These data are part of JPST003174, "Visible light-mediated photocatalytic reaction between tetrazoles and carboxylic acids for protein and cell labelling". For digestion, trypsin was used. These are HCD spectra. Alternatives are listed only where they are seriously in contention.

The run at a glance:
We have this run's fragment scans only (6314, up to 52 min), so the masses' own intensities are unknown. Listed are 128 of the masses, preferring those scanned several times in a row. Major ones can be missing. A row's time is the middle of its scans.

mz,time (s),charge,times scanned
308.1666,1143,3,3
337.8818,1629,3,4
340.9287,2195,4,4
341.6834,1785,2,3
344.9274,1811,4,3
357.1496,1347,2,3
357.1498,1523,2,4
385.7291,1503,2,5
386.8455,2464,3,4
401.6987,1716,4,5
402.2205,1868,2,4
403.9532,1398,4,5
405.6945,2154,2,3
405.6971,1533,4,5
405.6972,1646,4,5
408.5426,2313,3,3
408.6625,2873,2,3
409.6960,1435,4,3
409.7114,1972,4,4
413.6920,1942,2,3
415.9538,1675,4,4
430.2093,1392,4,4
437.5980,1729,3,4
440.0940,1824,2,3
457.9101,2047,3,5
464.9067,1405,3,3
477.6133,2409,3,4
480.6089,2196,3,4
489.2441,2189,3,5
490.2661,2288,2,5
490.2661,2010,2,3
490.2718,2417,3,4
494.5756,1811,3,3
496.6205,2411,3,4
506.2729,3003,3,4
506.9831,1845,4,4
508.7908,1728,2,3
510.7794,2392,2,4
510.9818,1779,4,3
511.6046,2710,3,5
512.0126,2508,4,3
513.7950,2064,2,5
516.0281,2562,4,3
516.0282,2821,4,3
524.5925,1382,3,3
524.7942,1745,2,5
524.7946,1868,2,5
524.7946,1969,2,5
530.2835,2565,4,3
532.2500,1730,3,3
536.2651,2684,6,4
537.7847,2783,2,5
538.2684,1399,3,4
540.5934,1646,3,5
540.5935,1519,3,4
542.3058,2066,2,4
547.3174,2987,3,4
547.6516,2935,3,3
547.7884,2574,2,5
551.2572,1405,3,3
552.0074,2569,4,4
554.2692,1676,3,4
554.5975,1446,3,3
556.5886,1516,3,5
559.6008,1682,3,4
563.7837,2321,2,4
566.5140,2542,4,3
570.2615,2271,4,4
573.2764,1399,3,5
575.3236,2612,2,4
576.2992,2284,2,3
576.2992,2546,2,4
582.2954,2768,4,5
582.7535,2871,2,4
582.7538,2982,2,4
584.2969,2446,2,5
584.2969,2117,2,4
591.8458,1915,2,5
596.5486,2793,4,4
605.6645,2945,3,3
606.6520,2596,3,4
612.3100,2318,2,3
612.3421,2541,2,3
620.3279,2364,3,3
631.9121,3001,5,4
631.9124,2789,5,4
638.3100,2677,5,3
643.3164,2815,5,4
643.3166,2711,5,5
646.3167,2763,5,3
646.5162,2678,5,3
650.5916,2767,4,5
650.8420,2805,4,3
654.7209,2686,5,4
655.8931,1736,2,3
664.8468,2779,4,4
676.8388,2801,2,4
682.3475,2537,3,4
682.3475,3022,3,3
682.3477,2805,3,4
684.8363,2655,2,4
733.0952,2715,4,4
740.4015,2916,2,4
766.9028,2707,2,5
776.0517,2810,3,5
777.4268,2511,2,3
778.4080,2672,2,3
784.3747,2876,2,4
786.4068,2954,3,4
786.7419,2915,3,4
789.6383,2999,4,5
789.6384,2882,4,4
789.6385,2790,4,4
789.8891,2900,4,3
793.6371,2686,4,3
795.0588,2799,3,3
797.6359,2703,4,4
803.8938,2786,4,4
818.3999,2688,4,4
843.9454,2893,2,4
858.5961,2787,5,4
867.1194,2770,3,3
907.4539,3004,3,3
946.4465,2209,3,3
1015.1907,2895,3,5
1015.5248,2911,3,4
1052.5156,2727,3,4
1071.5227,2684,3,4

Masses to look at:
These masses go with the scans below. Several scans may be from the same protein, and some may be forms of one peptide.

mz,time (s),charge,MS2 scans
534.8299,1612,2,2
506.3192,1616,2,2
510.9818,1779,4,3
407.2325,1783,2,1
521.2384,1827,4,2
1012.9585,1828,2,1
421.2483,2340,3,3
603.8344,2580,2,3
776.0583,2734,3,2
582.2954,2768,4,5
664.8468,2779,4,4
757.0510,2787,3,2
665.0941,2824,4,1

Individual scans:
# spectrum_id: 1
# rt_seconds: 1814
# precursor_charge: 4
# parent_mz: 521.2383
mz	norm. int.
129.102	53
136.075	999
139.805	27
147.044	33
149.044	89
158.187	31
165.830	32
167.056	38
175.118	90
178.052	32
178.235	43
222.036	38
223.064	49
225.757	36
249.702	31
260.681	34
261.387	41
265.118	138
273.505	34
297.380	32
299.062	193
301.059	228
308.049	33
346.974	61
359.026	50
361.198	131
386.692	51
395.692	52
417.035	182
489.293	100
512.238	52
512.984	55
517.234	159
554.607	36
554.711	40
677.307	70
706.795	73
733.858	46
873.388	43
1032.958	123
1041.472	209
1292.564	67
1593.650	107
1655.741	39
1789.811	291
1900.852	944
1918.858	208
Interpretation: YEEH(+57.02)LYERDEGDKWR
Reliability: very weak, 35%
Alternative assignments: YE(+57.02)EHLYERDEGDKWR [very weak, 15%]; YEE(+57.02)HLYERDEGDKWR [very weak, 15%]; (+57.02)-YEEHLYERDEGDKWR [very weak, 10%]
Too few site-determining ions to place the modification firmly.
Fragment matches for the first candidate:
- y1, 175.118
- y2, 361.198
- y3, 489.293
- y6^2, 395.692
- y10^2, 677.307
- y11^2, 733.858
- y13, 1789.811
- y14, 1918.858
- b9, 1292.564
- b12, 1593.650
- y6-18^2, 386.692
- y14-18, 1900.852
- a2, 265.118
- prec^2, 1041.472
- immonium Y, 136.075

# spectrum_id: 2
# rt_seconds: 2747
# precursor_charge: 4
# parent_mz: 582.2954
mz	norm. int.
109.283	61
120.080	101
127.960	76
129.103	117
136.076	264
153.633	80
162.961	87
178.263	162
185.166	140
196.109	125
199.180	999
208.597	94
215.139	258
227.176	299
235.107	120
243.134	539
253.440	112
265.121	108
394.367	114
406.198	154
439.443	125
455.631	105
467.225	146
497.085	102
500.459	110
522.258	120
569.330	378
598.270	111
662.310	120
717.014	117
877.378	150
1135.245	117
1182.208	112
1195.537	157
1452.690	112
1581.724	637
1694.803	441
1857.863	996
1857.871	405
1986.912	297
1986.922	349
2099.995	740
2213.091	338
Interpretation: LLLEYLEEKYEEH(+57.02)LYER
Reliability: weak, 40%
Alternative assignments: LLLEYLEEKYE(+57.02)EHLYER [very weak, 15%]; LLLEYLEEKYEE(+57.02)HLYER [very weak, 15%]
Too few site-determining ions to place the modification firmly.
Fragment matches for the first candidate:
- y3, 467.225
- y8, 1195.537
- y8^2, 598.270
- y10, 1452.690
- y11, 1581.724
- y12, 1694.803
- y13, 1857.863
- y14, 1986.912
- y15, 2099.995
- y16, 2213.091
- b2, 227.176
- a2, 199.180
- internal-LE-28, 215.139
- internal-LE, 243.134
- internal-LEY, 406.198
- immonium Y, 136.076

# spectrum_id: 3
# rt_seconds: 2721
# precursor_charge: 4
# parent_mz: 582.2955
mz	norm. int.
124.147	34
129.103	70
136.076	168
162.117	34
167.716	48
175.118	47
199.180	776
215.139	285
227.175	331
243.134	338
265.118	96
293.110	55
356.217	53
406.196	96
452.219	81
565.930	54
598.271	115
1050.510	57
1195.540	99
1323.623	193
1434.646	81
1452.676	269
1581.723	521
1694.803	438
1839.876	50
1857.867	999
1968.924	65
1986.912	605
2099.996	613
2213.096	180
Interpretation: LLLEYLEEKYEEH(+57.02)LYER
Reliability: weak, 40%
Alternative assignments: LLLEYLEEKYEEHLYE(+57.02)R [very weak, 15%]; LLLEYLEEKYEE(+57.02)HLYER [very weak, 15%]
Too few site-determining ions to place the modification firmly.
Fragment matches for the first candidate:
- y1, 175.118
- y6^2, 452.219
- y8, 1195.540
- y8^2, 598.271
- y9, 1323.623
- y10, 1452.676
- y11, 1581.723
- y12, 1694.803
- y13, 1857.867
- y14, 1986.912
- y15, 2099.996
- y15^2, 1050.510
- y16, 2213.096
- b2, 227.175
- y13-18, 1839.876
- a2, 199.180
- internal-LE-28, 215.139
- internal-LE, 243.134
- internal-LLE, 356.217
- internal-LEY, 406.196
- immonium Y, 136.076

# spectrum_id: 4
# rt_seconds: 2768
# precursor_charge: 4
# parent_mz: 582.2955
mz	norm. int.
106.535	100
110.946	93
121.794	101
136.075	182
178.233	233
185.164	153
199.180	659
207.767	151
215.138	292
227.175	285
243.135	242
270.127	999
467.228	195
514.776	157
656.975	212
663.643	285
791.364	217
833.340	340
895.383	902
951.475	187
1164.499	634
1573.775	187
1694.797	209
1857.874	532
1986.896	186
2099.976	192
Interpretation: no reliable match

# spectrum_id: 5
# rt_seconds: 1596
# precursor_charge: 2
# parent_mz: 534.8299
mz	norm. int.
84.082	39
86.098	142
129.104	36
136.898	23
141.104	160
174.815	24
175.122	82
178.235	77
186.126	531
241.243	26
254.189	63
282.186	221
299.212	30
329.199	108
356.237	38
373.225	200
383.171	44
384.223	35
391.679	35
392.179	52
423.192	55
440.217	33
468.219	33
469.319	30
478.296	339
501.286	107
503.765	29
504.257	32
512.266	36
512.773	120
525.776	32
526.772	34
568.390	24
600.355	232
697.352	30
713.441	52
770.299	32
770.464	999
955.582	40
Interpretation: IK(+57.02)GLVQPTR
Reliability: strong, 90%
Alternative assignments: n/a
Fragment matches:
- y1, 175.122
- y3, 373.225
- y4, 501.286
- y5, 600.355
- y6, 713.441
- y7, 770.464
- y8, 955.582
- y8^2, 478.296
- b2, 299.212
- b3, 356.237
- b4, 469.319
- b5, 568.390
- b2-17, 282.186
- immonium L/I, 86.098

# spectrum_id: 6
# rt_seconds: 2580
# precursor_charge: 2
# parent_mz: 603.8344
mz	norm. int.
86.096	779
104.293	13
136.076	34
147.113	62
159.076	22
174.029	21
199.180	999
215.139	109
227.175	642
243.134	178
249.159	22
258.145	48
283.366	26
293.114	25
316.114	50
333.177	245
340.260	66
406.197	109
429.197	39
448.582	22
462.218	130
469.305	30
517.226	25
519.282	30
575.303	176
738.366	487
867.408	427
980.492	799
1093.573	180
Interpretation: LLLEYLEE(+57.02)K
Reliability: weak, 55%
Alternative assignments: LLLEYLE(+57.02)EK [very weak, 20%]
Too few site-determining ions to place the modification firmly.
Fragment matches for the first candidate:
- y1, 147.113
- y2, 333.177
- y3, 462.218
- y4, 575.303
- y5, 738.366
- y6, 867.408
- y7, 980.492
- y8, 1093.573
- b2, 227.175
- b3, 340.260
- b4, 469.305
- a2, 199.180
- internal-LE-28, 215.139
- internal-LE, 243.134
- internal-EY, 293.114
- internal-EE(+57.02), 316.114
- internal-LEY, 406.197
- internal-LEE(+57.02), 429.197
- internal-LLEY, 519.282
- immonium L/I, 86.096
- immonium Y, 136.076

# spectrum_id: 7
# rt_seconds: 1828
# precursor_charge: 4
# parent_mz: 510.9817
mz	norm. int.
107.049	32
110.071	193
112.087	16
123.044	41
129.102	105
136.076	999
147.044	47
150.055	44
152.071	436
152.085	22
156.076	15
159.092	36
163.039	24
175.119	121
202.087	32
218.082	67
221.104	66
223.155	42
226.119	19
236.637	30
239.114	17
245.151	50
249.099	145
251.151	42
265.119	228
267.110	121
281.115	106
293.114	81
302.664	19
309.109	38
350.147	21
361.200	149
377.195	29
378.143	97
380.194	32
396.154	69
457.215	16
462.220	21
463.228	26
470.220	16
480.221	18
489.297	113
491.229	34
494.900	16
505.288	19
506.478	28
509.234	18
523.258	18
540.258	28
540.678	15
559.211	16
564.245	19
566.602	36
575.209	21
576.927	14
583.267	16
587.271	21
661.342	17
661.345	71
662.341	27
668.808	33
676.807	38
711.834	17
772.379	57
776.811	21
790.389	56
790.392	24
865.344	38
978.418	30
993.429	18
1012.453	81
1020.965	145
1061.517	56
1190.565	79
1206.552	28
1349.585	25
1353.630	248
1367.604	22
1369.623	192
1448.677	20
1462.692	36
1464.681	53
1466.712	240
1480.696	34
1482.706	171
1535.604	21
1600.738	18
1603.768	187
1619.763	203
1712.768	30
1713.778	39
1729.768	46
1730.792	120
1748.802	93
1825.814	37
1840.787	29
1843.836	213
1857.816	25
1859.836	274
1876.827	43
Interpretation: not identified

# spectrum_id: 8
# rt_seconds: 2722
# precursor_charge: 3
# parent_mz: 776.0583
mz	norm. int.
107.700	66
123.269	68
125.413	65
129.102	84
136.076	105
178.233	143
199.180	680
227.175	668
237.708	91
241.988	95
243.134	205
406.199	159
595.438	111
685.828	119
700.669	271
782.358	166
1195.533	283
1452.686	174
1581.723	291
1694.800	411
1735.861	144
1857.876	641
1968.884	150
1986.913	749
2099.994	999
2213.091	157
Interpretation: LLLEYLEEKYEEH(+57.02)LYER
Reliability: very weak, 30%
Alternative assignments: LLLEYLEEKYE(+57.02)EHLYER [very weak, 15%]; LLLEYLEEKYEE(+57.02)HLYER [very weak, 15%]; LLLEYLEEKYEEHLYE(+57.02)R [very weak, 10%]
Too few site-determining ions to place the modification firmly.
Fragment matches for the first candidate:
- y8, 1195.533
- y10, 1452.686
- y11, 1581.723
- y12, 1694.800
- y13, 1857.876
- y14, 1986.913
- y15, 2099.994
- y15^3, 700.669
- y16, 2213.091
- b2, 227.175
- y11-18^2, 782.358
- y14-18, 1968.884
- a2, 199.180
- internal-LE, 243.134
- internal-LEY, 406.199
- immonium Y, 136.076

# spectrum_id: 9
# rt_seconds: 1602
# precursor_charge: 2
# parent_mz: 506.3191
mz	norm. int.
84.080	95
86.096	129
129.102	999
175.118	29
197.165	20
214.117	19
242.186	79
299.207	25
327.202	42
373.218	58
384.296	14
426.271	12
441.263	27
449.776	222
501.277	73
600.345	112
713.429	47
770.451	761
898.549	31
Relative to scan 5, the neutral mass is about 57.02 Da lighter. Shared peaks include that scan's y1, y3, y4, y5, y6 and y7. Moved by the same mass, divided by the ion's charge: scan 5's b2 to 242.186, b3 to 299.207, y8 to 898.549, y8^2 to 449.776.
Interpretation: IKGLVQPTR
Reliability: very strong, 99%
Alternative assignments: n/a
Fragment matches:
- y1, 175.118
- y3, 373.218
- y4, 501.277
- y5, 600.345
- y6, 713.429
- y7, 770.451
- y8, 898.549
- y8^2, 449.776
- b2, 242.186
- b3, 299.207
- y8-17^2, 441.263
- immonium K-17, 84.080
- immonium L/I, 86.096

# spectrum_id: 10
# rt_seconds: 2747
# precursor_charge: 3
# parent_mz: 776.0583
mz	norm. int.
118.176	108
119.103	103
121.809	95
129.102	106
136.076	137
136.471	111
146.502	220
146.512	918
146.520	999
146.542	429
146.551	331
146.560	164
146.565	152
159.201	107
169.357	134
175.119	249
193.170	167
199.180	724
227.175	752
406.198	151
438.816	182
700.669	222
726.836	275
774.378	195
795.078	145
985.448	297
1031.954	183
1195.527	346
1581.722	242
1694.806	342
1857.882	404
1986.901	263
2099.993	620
Interpretation: LLLEYLEEKYEEH(+57.02)LYER
Reliability: weak, 50%
Alternative assignments: LLLEYLEEKYEEHLYE(+57.02)R [very weak, 20%]
Too few site-determining ions to place the modification firmly.
Fragment matches for the first candidate:
- y1, 175.119
- y5, 774.378
- y8, 1195.527
- y10^2, 726.836
- y11, 1581.722
- y12, 1694.806
- y13, 1857.882
- y14, 1986.901
- y15, 2099.993
- y15^3, 700.669
- b2, 227.175
- y14-17^2, 985.448
- a2, 199.180
- internal-LEY, 406.198
- immonium Y, 136.076

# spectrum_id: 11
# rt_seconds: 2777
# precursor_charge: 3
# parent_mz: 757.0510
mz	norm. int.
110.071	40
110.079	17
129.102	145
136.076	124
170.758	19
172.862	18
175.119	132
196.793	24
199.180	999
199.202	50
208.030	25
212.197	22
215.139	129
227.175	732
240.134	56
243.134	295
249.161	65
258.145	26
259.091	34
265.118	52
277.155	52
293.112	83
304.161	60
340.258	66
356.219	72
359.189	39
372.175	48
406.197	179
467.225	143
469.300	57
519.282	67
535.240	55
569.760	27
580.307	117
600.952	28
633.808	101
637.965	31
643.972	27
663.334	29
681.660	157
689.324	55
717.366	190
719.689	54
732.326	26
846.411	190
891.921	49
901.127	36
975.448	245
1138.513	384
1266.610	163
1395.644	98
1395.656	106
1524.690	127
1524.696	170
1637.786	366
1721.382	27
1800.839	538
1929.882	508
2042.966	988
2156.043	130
Interpretation: LLLEYLEEKYEEHLYER
Reliability: very strong, 99%
Alternative assignments: n/a
Fragment matches:
- y1, 175.119
- y2, 304.161
- y3, 467.225
- y4, 580.307
- y5, 717.366
- y5^2, 359.189
- y6, 846.411
- y7, 975.448
- y8, 1138.513
- y8^2, 569.760
- y9, 1266.610
- y9^2, 633.808
- y10, 1395.656
- y11, 1524.696
- y12, 1637.786
- y13, 1800.839
- y14, 1929.882
- y15, 2042.966
- y15^3, 681.660
- y16, 2156.043
- b2, 227.175
- b3, 340.258
- b4, 469.300
- y10-18^2, 689.324
- y13-18^2, 891.921
- a2, 199.180
- internal-LE-28, 215.139
- internal-EK-18, 240.134
- internal-LE, 243.134
- internal-YL-28, 249.161
- internal-EK, 258.145
- internal-EE, 259.091
- internal-EY-28, 265.118
- internal-YL, 277.155
- internal-EY, 293.112
- internal-LLE, 356.219
- internal-LEE, 372.175
- internal-LEY, 406.197
- internal-LLEY, 519.282
- internal-EYLE, 535.240
- immonium H, 110.071
- immonium Y, 136.076

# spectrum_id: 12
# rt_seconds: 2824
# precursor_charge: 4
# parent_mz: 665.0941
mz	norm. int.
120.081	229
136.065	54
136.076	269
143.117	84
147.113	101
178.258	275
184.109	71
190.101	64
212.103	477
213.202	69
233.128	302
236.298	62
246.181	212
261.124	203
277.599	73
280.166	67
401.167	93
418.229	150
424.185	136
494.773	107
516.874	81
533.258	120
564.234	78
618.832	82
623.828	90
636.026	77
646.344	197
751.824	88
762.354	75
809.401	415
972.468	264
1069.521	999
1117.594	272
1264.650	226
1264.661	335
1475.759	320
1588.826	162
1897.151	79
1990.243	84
Interpretation: NK(+58.01)KFELGLEFPNLPYYIDGDVK
Reliability: very weak, 35%
Alternative assignments: NKK(+58.01)FELGLEFPNLPYYIDGDVK [very weak, 30%]
Too few site-determining ions to place the modification firmly.
Fragment matches for the first candidate:
- y1, 147.113
- y2, 246.181
- y4, 418.229
- y5, 533.258
- y6, 646.344
- y7, 809.401
- y8, 972.468
- y9, 1069.521
- b8^2, 494.773
- b9, 1117.594
- b10, 1264.661
- b12, 1475.759
- b13, 1588.826
- b10-18^2, 623.828
- internal-PN-28, 184.109
- internal-PN, 212.103
- internal-PY-28, 233.128
- internal-PY, 261.124
- internal-IDGD, 401.167
- internal-PYY, 424.185
- immonium F, 120.081
- immonium Y, 136.076

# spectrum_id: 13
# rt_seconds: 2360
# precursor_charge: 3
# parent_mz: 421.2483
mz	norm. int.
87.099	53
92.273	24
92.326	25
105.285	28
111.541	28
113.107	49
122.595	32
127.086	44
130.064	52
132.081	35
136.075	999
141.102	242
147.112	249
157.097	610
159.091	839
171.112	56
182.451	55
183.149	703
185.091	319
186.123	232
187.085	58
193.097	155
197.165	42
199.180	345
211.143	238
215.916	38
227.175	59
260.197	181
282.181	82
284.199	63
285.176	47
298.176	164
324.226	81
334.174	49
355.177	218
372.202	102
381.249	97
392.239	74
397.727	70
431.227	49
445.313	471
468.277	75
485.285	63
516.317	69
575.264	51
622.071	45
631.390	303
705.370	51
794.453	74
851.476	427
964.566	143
Interpretation: SPILGYWK(+57.02)IK
Reliability: strong, 90%
Alternative assignments: n/a
Fragment matches:
- y1, 147.112
- y2, 260.197
- y3, 445.313
- y4, 631.390
- y5, 794.453
- y5^2, 397.727
- y6, 851.476
- y7, 964.566
- y9^3, 392.239
- b2, 185.091
- b3, 298.176
- b5, 468.277
- a2, 157.097
- internal-LG, 171.112
- internal-PI-28, 183.149
- internal-IL-28, 199.180
- internal-PI, 211.143
- internal-IL, 227.175
- internal-PIL, 324.226
- internal-LGY, 334.174
- internal-WK(+57.02), 372.202
- internal-PILG, 381.249
- internal-WK(+57.02)I, 485.285
- immonium Y, 136.075
- immonium W, 159.091

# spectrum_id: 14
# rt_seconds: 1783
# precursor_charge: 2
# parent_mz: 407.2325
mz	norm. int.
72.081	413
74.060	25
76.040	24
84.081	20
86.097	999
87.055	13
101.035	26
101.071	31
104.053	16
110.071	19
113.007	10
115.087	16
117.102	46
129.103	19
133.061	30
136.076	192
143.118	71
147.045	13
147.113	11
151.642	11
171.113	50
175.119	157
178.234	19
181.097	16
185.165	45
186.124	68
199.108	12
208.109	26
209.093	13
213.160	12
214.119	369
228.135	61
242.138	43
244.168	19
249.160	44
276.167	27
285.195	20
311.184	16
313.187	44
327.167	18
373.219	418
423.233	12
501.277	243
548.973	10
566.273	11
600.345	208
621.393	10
Compared with scan 9, the neutral mass is about 198.17 Da lighter. The peaks in common include scan 9's y1, y3, y4 and y5. Shifted by that mass: scan 9's b3 to 101.035 (b1 here).
Interpretation: (+43.01)-GLVQPTR
Reliability: strong, 85%
Alternative assignments: n/a
Fragment matches:
- y1, 175.119
- y2, 276.167
- y3, 373.219
- y4, 501.277
- y5, 600.345
- b1, 101.035
- b2, 214.119
- b3, 313.187
- y4-18^2, 242.138
- b4-18, 423.233
- a2, 186.124
- a3, 285.195
- internal-PT-28, 171.113
- internal-PT-18, 181.097
- internal-LV-28, 185.165
- internal-PT, 199.108
- internal-LV, 213.160
- internal-VQ, 228.135
- internal-QPT, 327.167
- immonium V, 72.081
- immonium T, 74.060
- immonium L/I, 86.097
- immonium Q, 101.071

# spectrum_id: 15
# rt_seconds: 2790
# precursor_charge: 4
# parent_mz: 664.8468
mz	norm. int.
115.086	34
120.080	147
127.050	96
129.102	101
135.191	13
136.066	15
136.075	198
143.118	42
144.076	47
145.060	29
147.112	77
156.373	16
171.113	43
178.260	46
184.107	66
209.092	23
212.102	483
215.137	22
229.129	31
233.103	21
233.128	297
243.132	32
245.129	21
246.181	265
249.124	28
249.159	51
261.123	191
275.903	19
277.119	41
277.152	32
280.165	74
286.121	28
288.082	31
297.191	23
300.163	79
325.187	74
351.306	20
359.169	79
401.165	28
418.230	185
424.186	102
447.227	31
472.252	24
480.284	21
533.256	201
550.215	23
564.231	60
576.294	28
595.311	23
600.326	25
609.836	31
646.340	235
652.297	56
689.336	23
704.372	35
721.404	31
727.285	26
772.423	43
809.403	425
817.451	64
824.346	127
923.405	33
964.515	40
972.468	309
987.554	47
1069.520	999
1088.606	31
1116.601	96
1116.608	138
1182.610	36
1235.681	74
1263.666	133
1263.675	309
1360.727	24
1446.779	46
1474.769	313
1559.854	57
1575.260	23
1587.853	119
Interpretation: (+57.02)-NKKFELGLEFPNLPYYIDGDVK
Reliability: weak, 50%
Alternative assignments: NK(+57.02)KFELGLEFPNLPYYIDGDVK [very weak, 20%]
Too few site-determining ions to place the modification firmly.
Fragment matches for the first candidate:
- y1, 147.112
- y2, 246.181
- y4, 418.230
- y5, 533.256
- y6, 646.340
- y7, 809.403
- y8, 972.468
- y9, 1069.520
- y10, 1182.610
- b5, 704.372
- b6, 817.451
- b8, 987.554
- b9, 1116.608
- b10, 1263.675
- b11, 1360.727
- b12, 1474.769
- b13, 1587.853
- y1-18, 129.102
- a1, 144.076
- a9, 1088.606
- a10, 1235.681
- a12, 1446.779
- a13, 1559.854
- internal-LG-28, 143.118
- internal-LG, 171.113
- internal-PN-28, 184.107
- internal-PN, 212.102
- internal-EL-28, 215.137
- internal-PY-28, 233.128
- internal-EL, 243.132
- internal-FP, 245.129
- internal-FE-28, 249.124
- internal-YI-28, 249.159
- internal-PY, 261.123
- internal-FE, 277.119
- internal-YI, 277.152
- internal-DGD, 288.082
- internal-PNL, 325.187
- internal-FPN, 359.169
- internal-IDGD, 401.165
- internal-PYY, 424.186
- internal-FPNL, 472.252
- internal-PYYID, 652.297
- immonium F, 120.080
- immonium Y, 136.075

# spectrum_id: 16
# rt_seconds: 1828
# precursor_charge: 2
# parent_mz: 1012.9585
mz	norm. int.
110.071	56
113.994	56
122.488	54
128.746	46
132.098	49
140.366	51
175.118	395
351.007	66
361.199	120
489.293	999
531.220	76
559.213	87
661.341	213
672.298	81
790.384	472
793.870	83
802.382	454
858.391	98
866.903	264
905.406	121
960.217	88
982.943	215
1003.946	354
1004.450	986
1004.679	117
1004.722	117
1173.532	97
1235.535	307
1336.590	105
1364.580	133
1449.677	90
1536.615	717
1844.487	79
Interpretation: YEEHLYERDEGDKWR
Reliability: very strong, 99%
Alternative assignments: n/a
Fragment matches:
- y1, 175.118
- y2, 361.199
- y3, 489.293
- y5, 661.341
- y6, 790.384
- y7, 905.406
- y12^2, 802.382
- y13^2, 866.903
- b4, 559.213
- b5, 672.298
- b9, 1235.535
- b10, 1364.580
- b12, 1536.615
- y9-17, 1173.532
- y10-17, 1336.590
- y11-17, 1449.677
- y12-17^2, 793.870
- y13-17^2, 858.391
- a4, 531.220
- prec-18^2, 1003.946
- prec-17^2, 1004.450
- immonium H, 110.071

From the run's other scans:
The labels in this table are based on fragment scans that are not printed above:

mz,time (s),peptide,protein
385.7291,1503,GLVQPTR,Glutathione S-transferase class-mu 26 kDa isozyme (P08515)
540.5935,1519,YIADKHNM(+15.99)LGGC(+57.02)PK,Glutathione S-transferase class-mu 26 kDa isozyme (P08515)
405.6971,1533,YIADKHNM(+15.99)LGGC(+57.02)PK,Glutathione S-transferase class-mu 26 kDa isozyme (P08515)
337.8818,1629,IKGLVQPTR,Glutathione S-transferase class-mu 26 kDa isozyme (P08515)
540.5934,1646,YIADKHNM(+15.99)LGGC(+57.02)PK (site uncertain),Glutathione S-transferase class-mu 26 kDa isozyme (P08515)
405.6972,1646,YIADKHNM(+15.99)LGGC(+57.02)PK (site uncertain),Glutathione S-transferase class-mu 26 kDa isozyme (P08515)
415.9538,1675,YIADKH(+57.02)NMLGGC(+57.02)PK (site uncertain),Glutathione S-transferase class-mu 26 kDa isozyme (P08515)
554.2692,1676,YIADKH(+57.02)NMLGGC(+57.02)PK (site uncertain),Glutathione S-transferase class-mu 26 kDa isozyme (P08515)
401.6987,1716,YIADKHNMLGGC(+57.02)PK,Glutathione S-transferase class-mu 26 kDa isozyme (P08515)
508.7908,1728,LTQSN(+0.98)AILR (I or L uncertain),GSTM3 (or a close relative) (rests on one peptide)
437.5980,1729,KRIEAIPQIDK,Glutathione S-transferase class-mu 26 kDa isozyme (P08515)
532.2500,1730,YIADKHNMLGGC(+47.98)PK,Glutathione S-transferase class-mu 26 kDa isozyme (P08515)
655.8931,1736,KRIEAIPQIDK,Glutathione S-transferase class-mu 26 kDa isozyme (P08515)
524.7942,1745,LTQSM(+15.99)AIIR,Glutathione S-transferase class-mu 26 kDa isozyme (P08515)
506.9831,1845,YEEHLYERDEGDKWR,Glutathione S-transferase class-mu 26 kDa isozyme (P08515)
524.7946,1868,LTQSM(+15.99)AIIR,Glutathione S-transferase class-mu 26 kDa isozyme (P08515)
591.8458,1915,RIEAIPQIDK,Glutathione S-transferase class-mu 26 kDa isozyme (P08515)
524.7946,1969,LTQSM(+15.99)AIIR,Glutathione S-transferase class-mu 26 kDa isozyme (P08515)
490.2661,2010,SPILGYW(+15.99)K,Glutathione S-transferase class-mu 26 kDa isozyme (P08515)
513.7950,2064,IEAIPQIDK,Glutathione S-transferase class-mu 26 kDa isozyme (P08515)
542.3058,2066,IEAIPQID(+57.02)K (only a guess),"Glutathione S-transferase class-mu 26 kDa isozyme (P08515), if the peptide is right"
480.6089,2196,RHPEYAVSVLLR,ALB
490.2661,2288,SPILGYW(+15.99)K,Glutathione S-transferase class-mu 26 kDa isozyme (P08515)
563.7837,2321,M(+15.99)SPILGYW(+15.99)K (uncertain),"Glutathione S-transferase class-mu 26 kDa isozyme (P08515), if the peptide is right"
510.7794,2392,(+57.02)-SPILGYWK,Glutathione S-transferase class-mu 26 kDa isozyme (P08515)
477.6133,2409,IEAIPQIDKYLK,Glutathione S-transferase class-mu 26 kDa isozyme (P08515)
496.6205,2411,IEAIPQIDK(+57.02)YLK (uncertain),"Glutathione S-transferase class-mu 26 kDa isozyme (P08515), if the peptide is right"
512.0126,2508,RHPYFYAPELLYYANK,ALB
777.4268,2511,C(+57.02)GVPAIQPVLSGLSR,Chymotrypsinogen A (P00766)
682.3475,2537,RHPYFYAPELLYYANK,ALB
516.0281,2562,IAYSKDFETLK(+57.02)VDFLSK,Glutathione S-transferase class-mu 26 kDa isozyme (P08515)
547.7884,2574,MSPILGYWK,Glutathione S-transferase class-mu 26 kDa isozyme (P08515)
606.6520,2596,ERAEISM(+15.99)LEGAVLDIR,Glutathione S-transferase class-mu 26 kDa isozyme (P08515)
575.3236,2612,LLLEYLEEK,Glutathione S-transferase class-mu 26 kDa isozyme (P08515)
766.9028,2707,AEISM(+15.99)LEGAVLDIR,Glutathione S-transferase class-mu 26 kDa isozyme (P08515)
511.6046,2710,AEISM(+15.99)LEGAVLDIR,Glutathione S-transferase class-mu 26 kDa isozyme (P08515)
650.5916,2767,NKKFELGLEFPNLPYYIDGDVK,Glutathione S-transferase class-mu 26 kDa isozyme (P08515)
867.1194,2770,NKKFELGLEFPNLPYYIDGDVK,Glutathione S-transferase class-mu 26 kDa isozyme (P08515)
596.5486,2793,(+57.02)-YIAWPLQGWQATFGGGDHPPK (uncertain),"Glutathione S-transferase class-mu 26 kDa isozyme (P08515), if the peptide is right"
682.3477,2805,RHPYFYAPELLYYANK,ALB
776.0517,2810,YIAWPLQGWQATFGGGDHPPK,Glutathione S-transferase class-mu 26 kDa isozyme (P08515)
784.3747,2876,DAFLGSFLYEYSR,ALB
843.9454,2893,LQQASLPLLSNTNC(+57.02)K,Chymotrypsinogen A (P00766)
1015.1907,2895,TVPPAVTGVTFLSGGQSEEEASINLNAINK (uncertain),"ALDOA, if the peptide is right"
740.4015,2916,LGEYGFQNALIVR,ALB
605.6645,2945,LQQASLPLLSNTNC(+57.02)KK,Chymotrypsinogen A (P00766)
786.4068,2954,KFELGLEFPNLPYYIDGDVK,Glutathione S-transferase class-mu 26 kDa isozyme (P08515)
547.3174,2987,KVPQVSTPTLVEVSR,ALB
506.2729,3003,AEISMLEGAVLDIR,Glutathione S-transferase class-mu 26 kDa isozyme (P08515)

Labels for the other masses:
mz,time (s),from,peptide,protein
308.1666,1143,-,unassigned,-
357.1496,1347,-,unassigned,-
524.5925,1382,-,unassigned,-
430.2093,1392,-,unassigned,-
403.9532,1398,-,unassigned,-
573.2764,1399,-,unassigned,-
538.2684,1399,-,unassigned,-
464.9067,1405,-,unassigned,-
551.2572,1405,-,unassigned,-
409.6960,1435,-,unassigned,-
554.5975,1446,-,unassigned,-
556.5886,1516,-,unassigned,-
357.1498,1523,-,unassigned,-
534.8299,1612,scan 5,IK(+57.02)GLVQPTR,Glutathione S-transferase class-mu 26 kDa isozyme (P08515)
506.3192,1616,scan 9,IKGLVQPTR,Glutathione S-transferase class-mu 26 kDa isozyme (P08515)
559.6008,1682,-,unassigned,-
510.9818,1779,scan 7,unassigned,-
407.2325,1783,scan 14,(+43.01)-GLVQPTR,Glutathione S-transferase class-mu 26 kDa isozyme (P08515)
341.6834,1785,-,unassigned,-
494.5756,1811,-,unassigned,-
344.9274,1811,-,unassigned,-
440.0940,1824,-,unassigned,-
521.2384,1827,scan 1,YEEH(+57.02)LYERDEGDKWR (only a guess),"Glutathione S-transferase class-mu 26 kDa isozyme (P08515), if the peptide is right"
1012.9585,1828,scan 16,YEEHLYERDEGDKWR,Glutathione S-transferase class-mu 26 kDa isozyme (P08515)
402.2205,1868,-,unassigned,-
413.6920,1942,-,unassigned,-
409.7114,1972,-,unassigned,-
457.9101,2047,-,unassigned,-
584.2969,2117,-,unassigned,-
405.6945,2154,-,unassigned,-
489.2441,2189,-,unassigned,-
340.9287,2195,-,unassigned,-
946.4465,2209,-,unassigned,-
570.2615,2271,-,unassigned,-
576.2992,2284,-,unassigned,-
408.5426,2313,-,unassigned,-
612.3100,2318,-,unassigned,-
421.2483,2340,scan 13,SPILGYWK(+57.02)IK,Glutathione S-transferase class-mu 26 kDa isozyme (P08515)
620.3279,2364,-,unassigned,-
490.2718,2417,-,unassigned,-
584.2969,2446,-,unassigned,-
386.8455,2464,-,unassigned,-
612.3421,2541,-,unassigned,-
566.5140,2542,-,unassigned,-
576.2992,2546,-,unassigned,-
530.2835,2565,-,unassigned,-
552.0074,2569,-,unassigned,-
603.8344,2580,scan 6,LLLEYLEE(+57.02)K (uncertain),"Glutathione S-transferase class-mu 26 kDa isozyme (P08515), if the peptide is right"
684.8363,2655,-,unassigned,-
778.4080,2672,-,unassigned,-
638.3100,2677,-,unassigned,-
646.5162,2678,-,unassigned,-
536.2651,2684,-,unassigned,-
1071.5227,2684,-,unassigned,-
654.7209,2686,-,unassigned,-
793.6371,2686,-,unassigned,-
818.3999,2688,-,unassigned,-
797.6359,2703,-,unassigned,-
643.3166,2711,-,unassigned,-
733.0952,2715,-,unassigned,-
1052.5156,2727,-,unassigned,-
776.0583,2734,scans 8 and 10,LLLEYLEEKYEEH(+57.02)LYER (uncertain),"Glutathione S-transferase class-mu 26 kDa isozyme (P08515), if the peptide is right"
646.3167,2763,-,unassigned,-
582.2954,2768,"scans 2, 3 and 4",LLLEYLEEKYEEH(+57.02)LYER (only a guess),"Glutathione S-transferase class-mu 26 kDa isozyme (P08515), if the peptide is right"
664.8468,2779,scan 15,(+57.02)-NKKFELGLEFPNLPYYIDGDVK (only a guess),"Glutathione S-transferase class-mu 26 kDa isozyme (P08515), if the peptide is right"
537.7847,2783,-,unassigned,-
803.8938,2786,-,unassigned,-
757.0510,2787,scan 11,LLLEYLEEKYEEHLYER,Glutathione S-transferase class-mu 26 kDa isozyme (P08515)
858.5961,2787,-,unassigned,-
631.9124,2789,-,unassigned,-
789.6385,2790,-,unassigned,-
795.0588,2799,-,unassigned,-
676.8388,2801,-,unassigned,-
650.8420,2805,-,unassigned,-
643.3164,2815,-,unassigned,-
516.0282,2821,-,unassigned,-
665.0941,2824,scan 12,NK(+58.01)KFELGLEFPNLPYYIDGDVK (only a guess),"Glutathione S-transferase class-mu 26 kDa isozyme (P08515), if the peptide is right"
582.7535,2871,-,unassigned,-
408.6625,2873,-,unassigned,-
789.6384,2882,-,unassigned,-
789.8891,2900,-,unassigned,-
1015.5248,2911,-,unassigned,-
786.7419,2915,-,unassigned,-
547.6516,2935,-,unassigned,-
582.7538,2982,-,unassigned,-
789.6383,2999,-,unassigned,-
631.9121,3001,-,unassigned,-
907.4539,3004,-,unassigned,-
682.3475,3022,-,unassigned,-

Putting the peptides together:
- Scans 5, 9, 11, 13, 14 and 16: 5 peptides of Glutathione S-transferase class-mu 26 kDa isozyme (P08515, Schistosoma japonicum). These scans cover residues 2-42 of its 218 residues. Scans 1, 2, 3, 6, 8, 10, 12 and 15 may belong here too.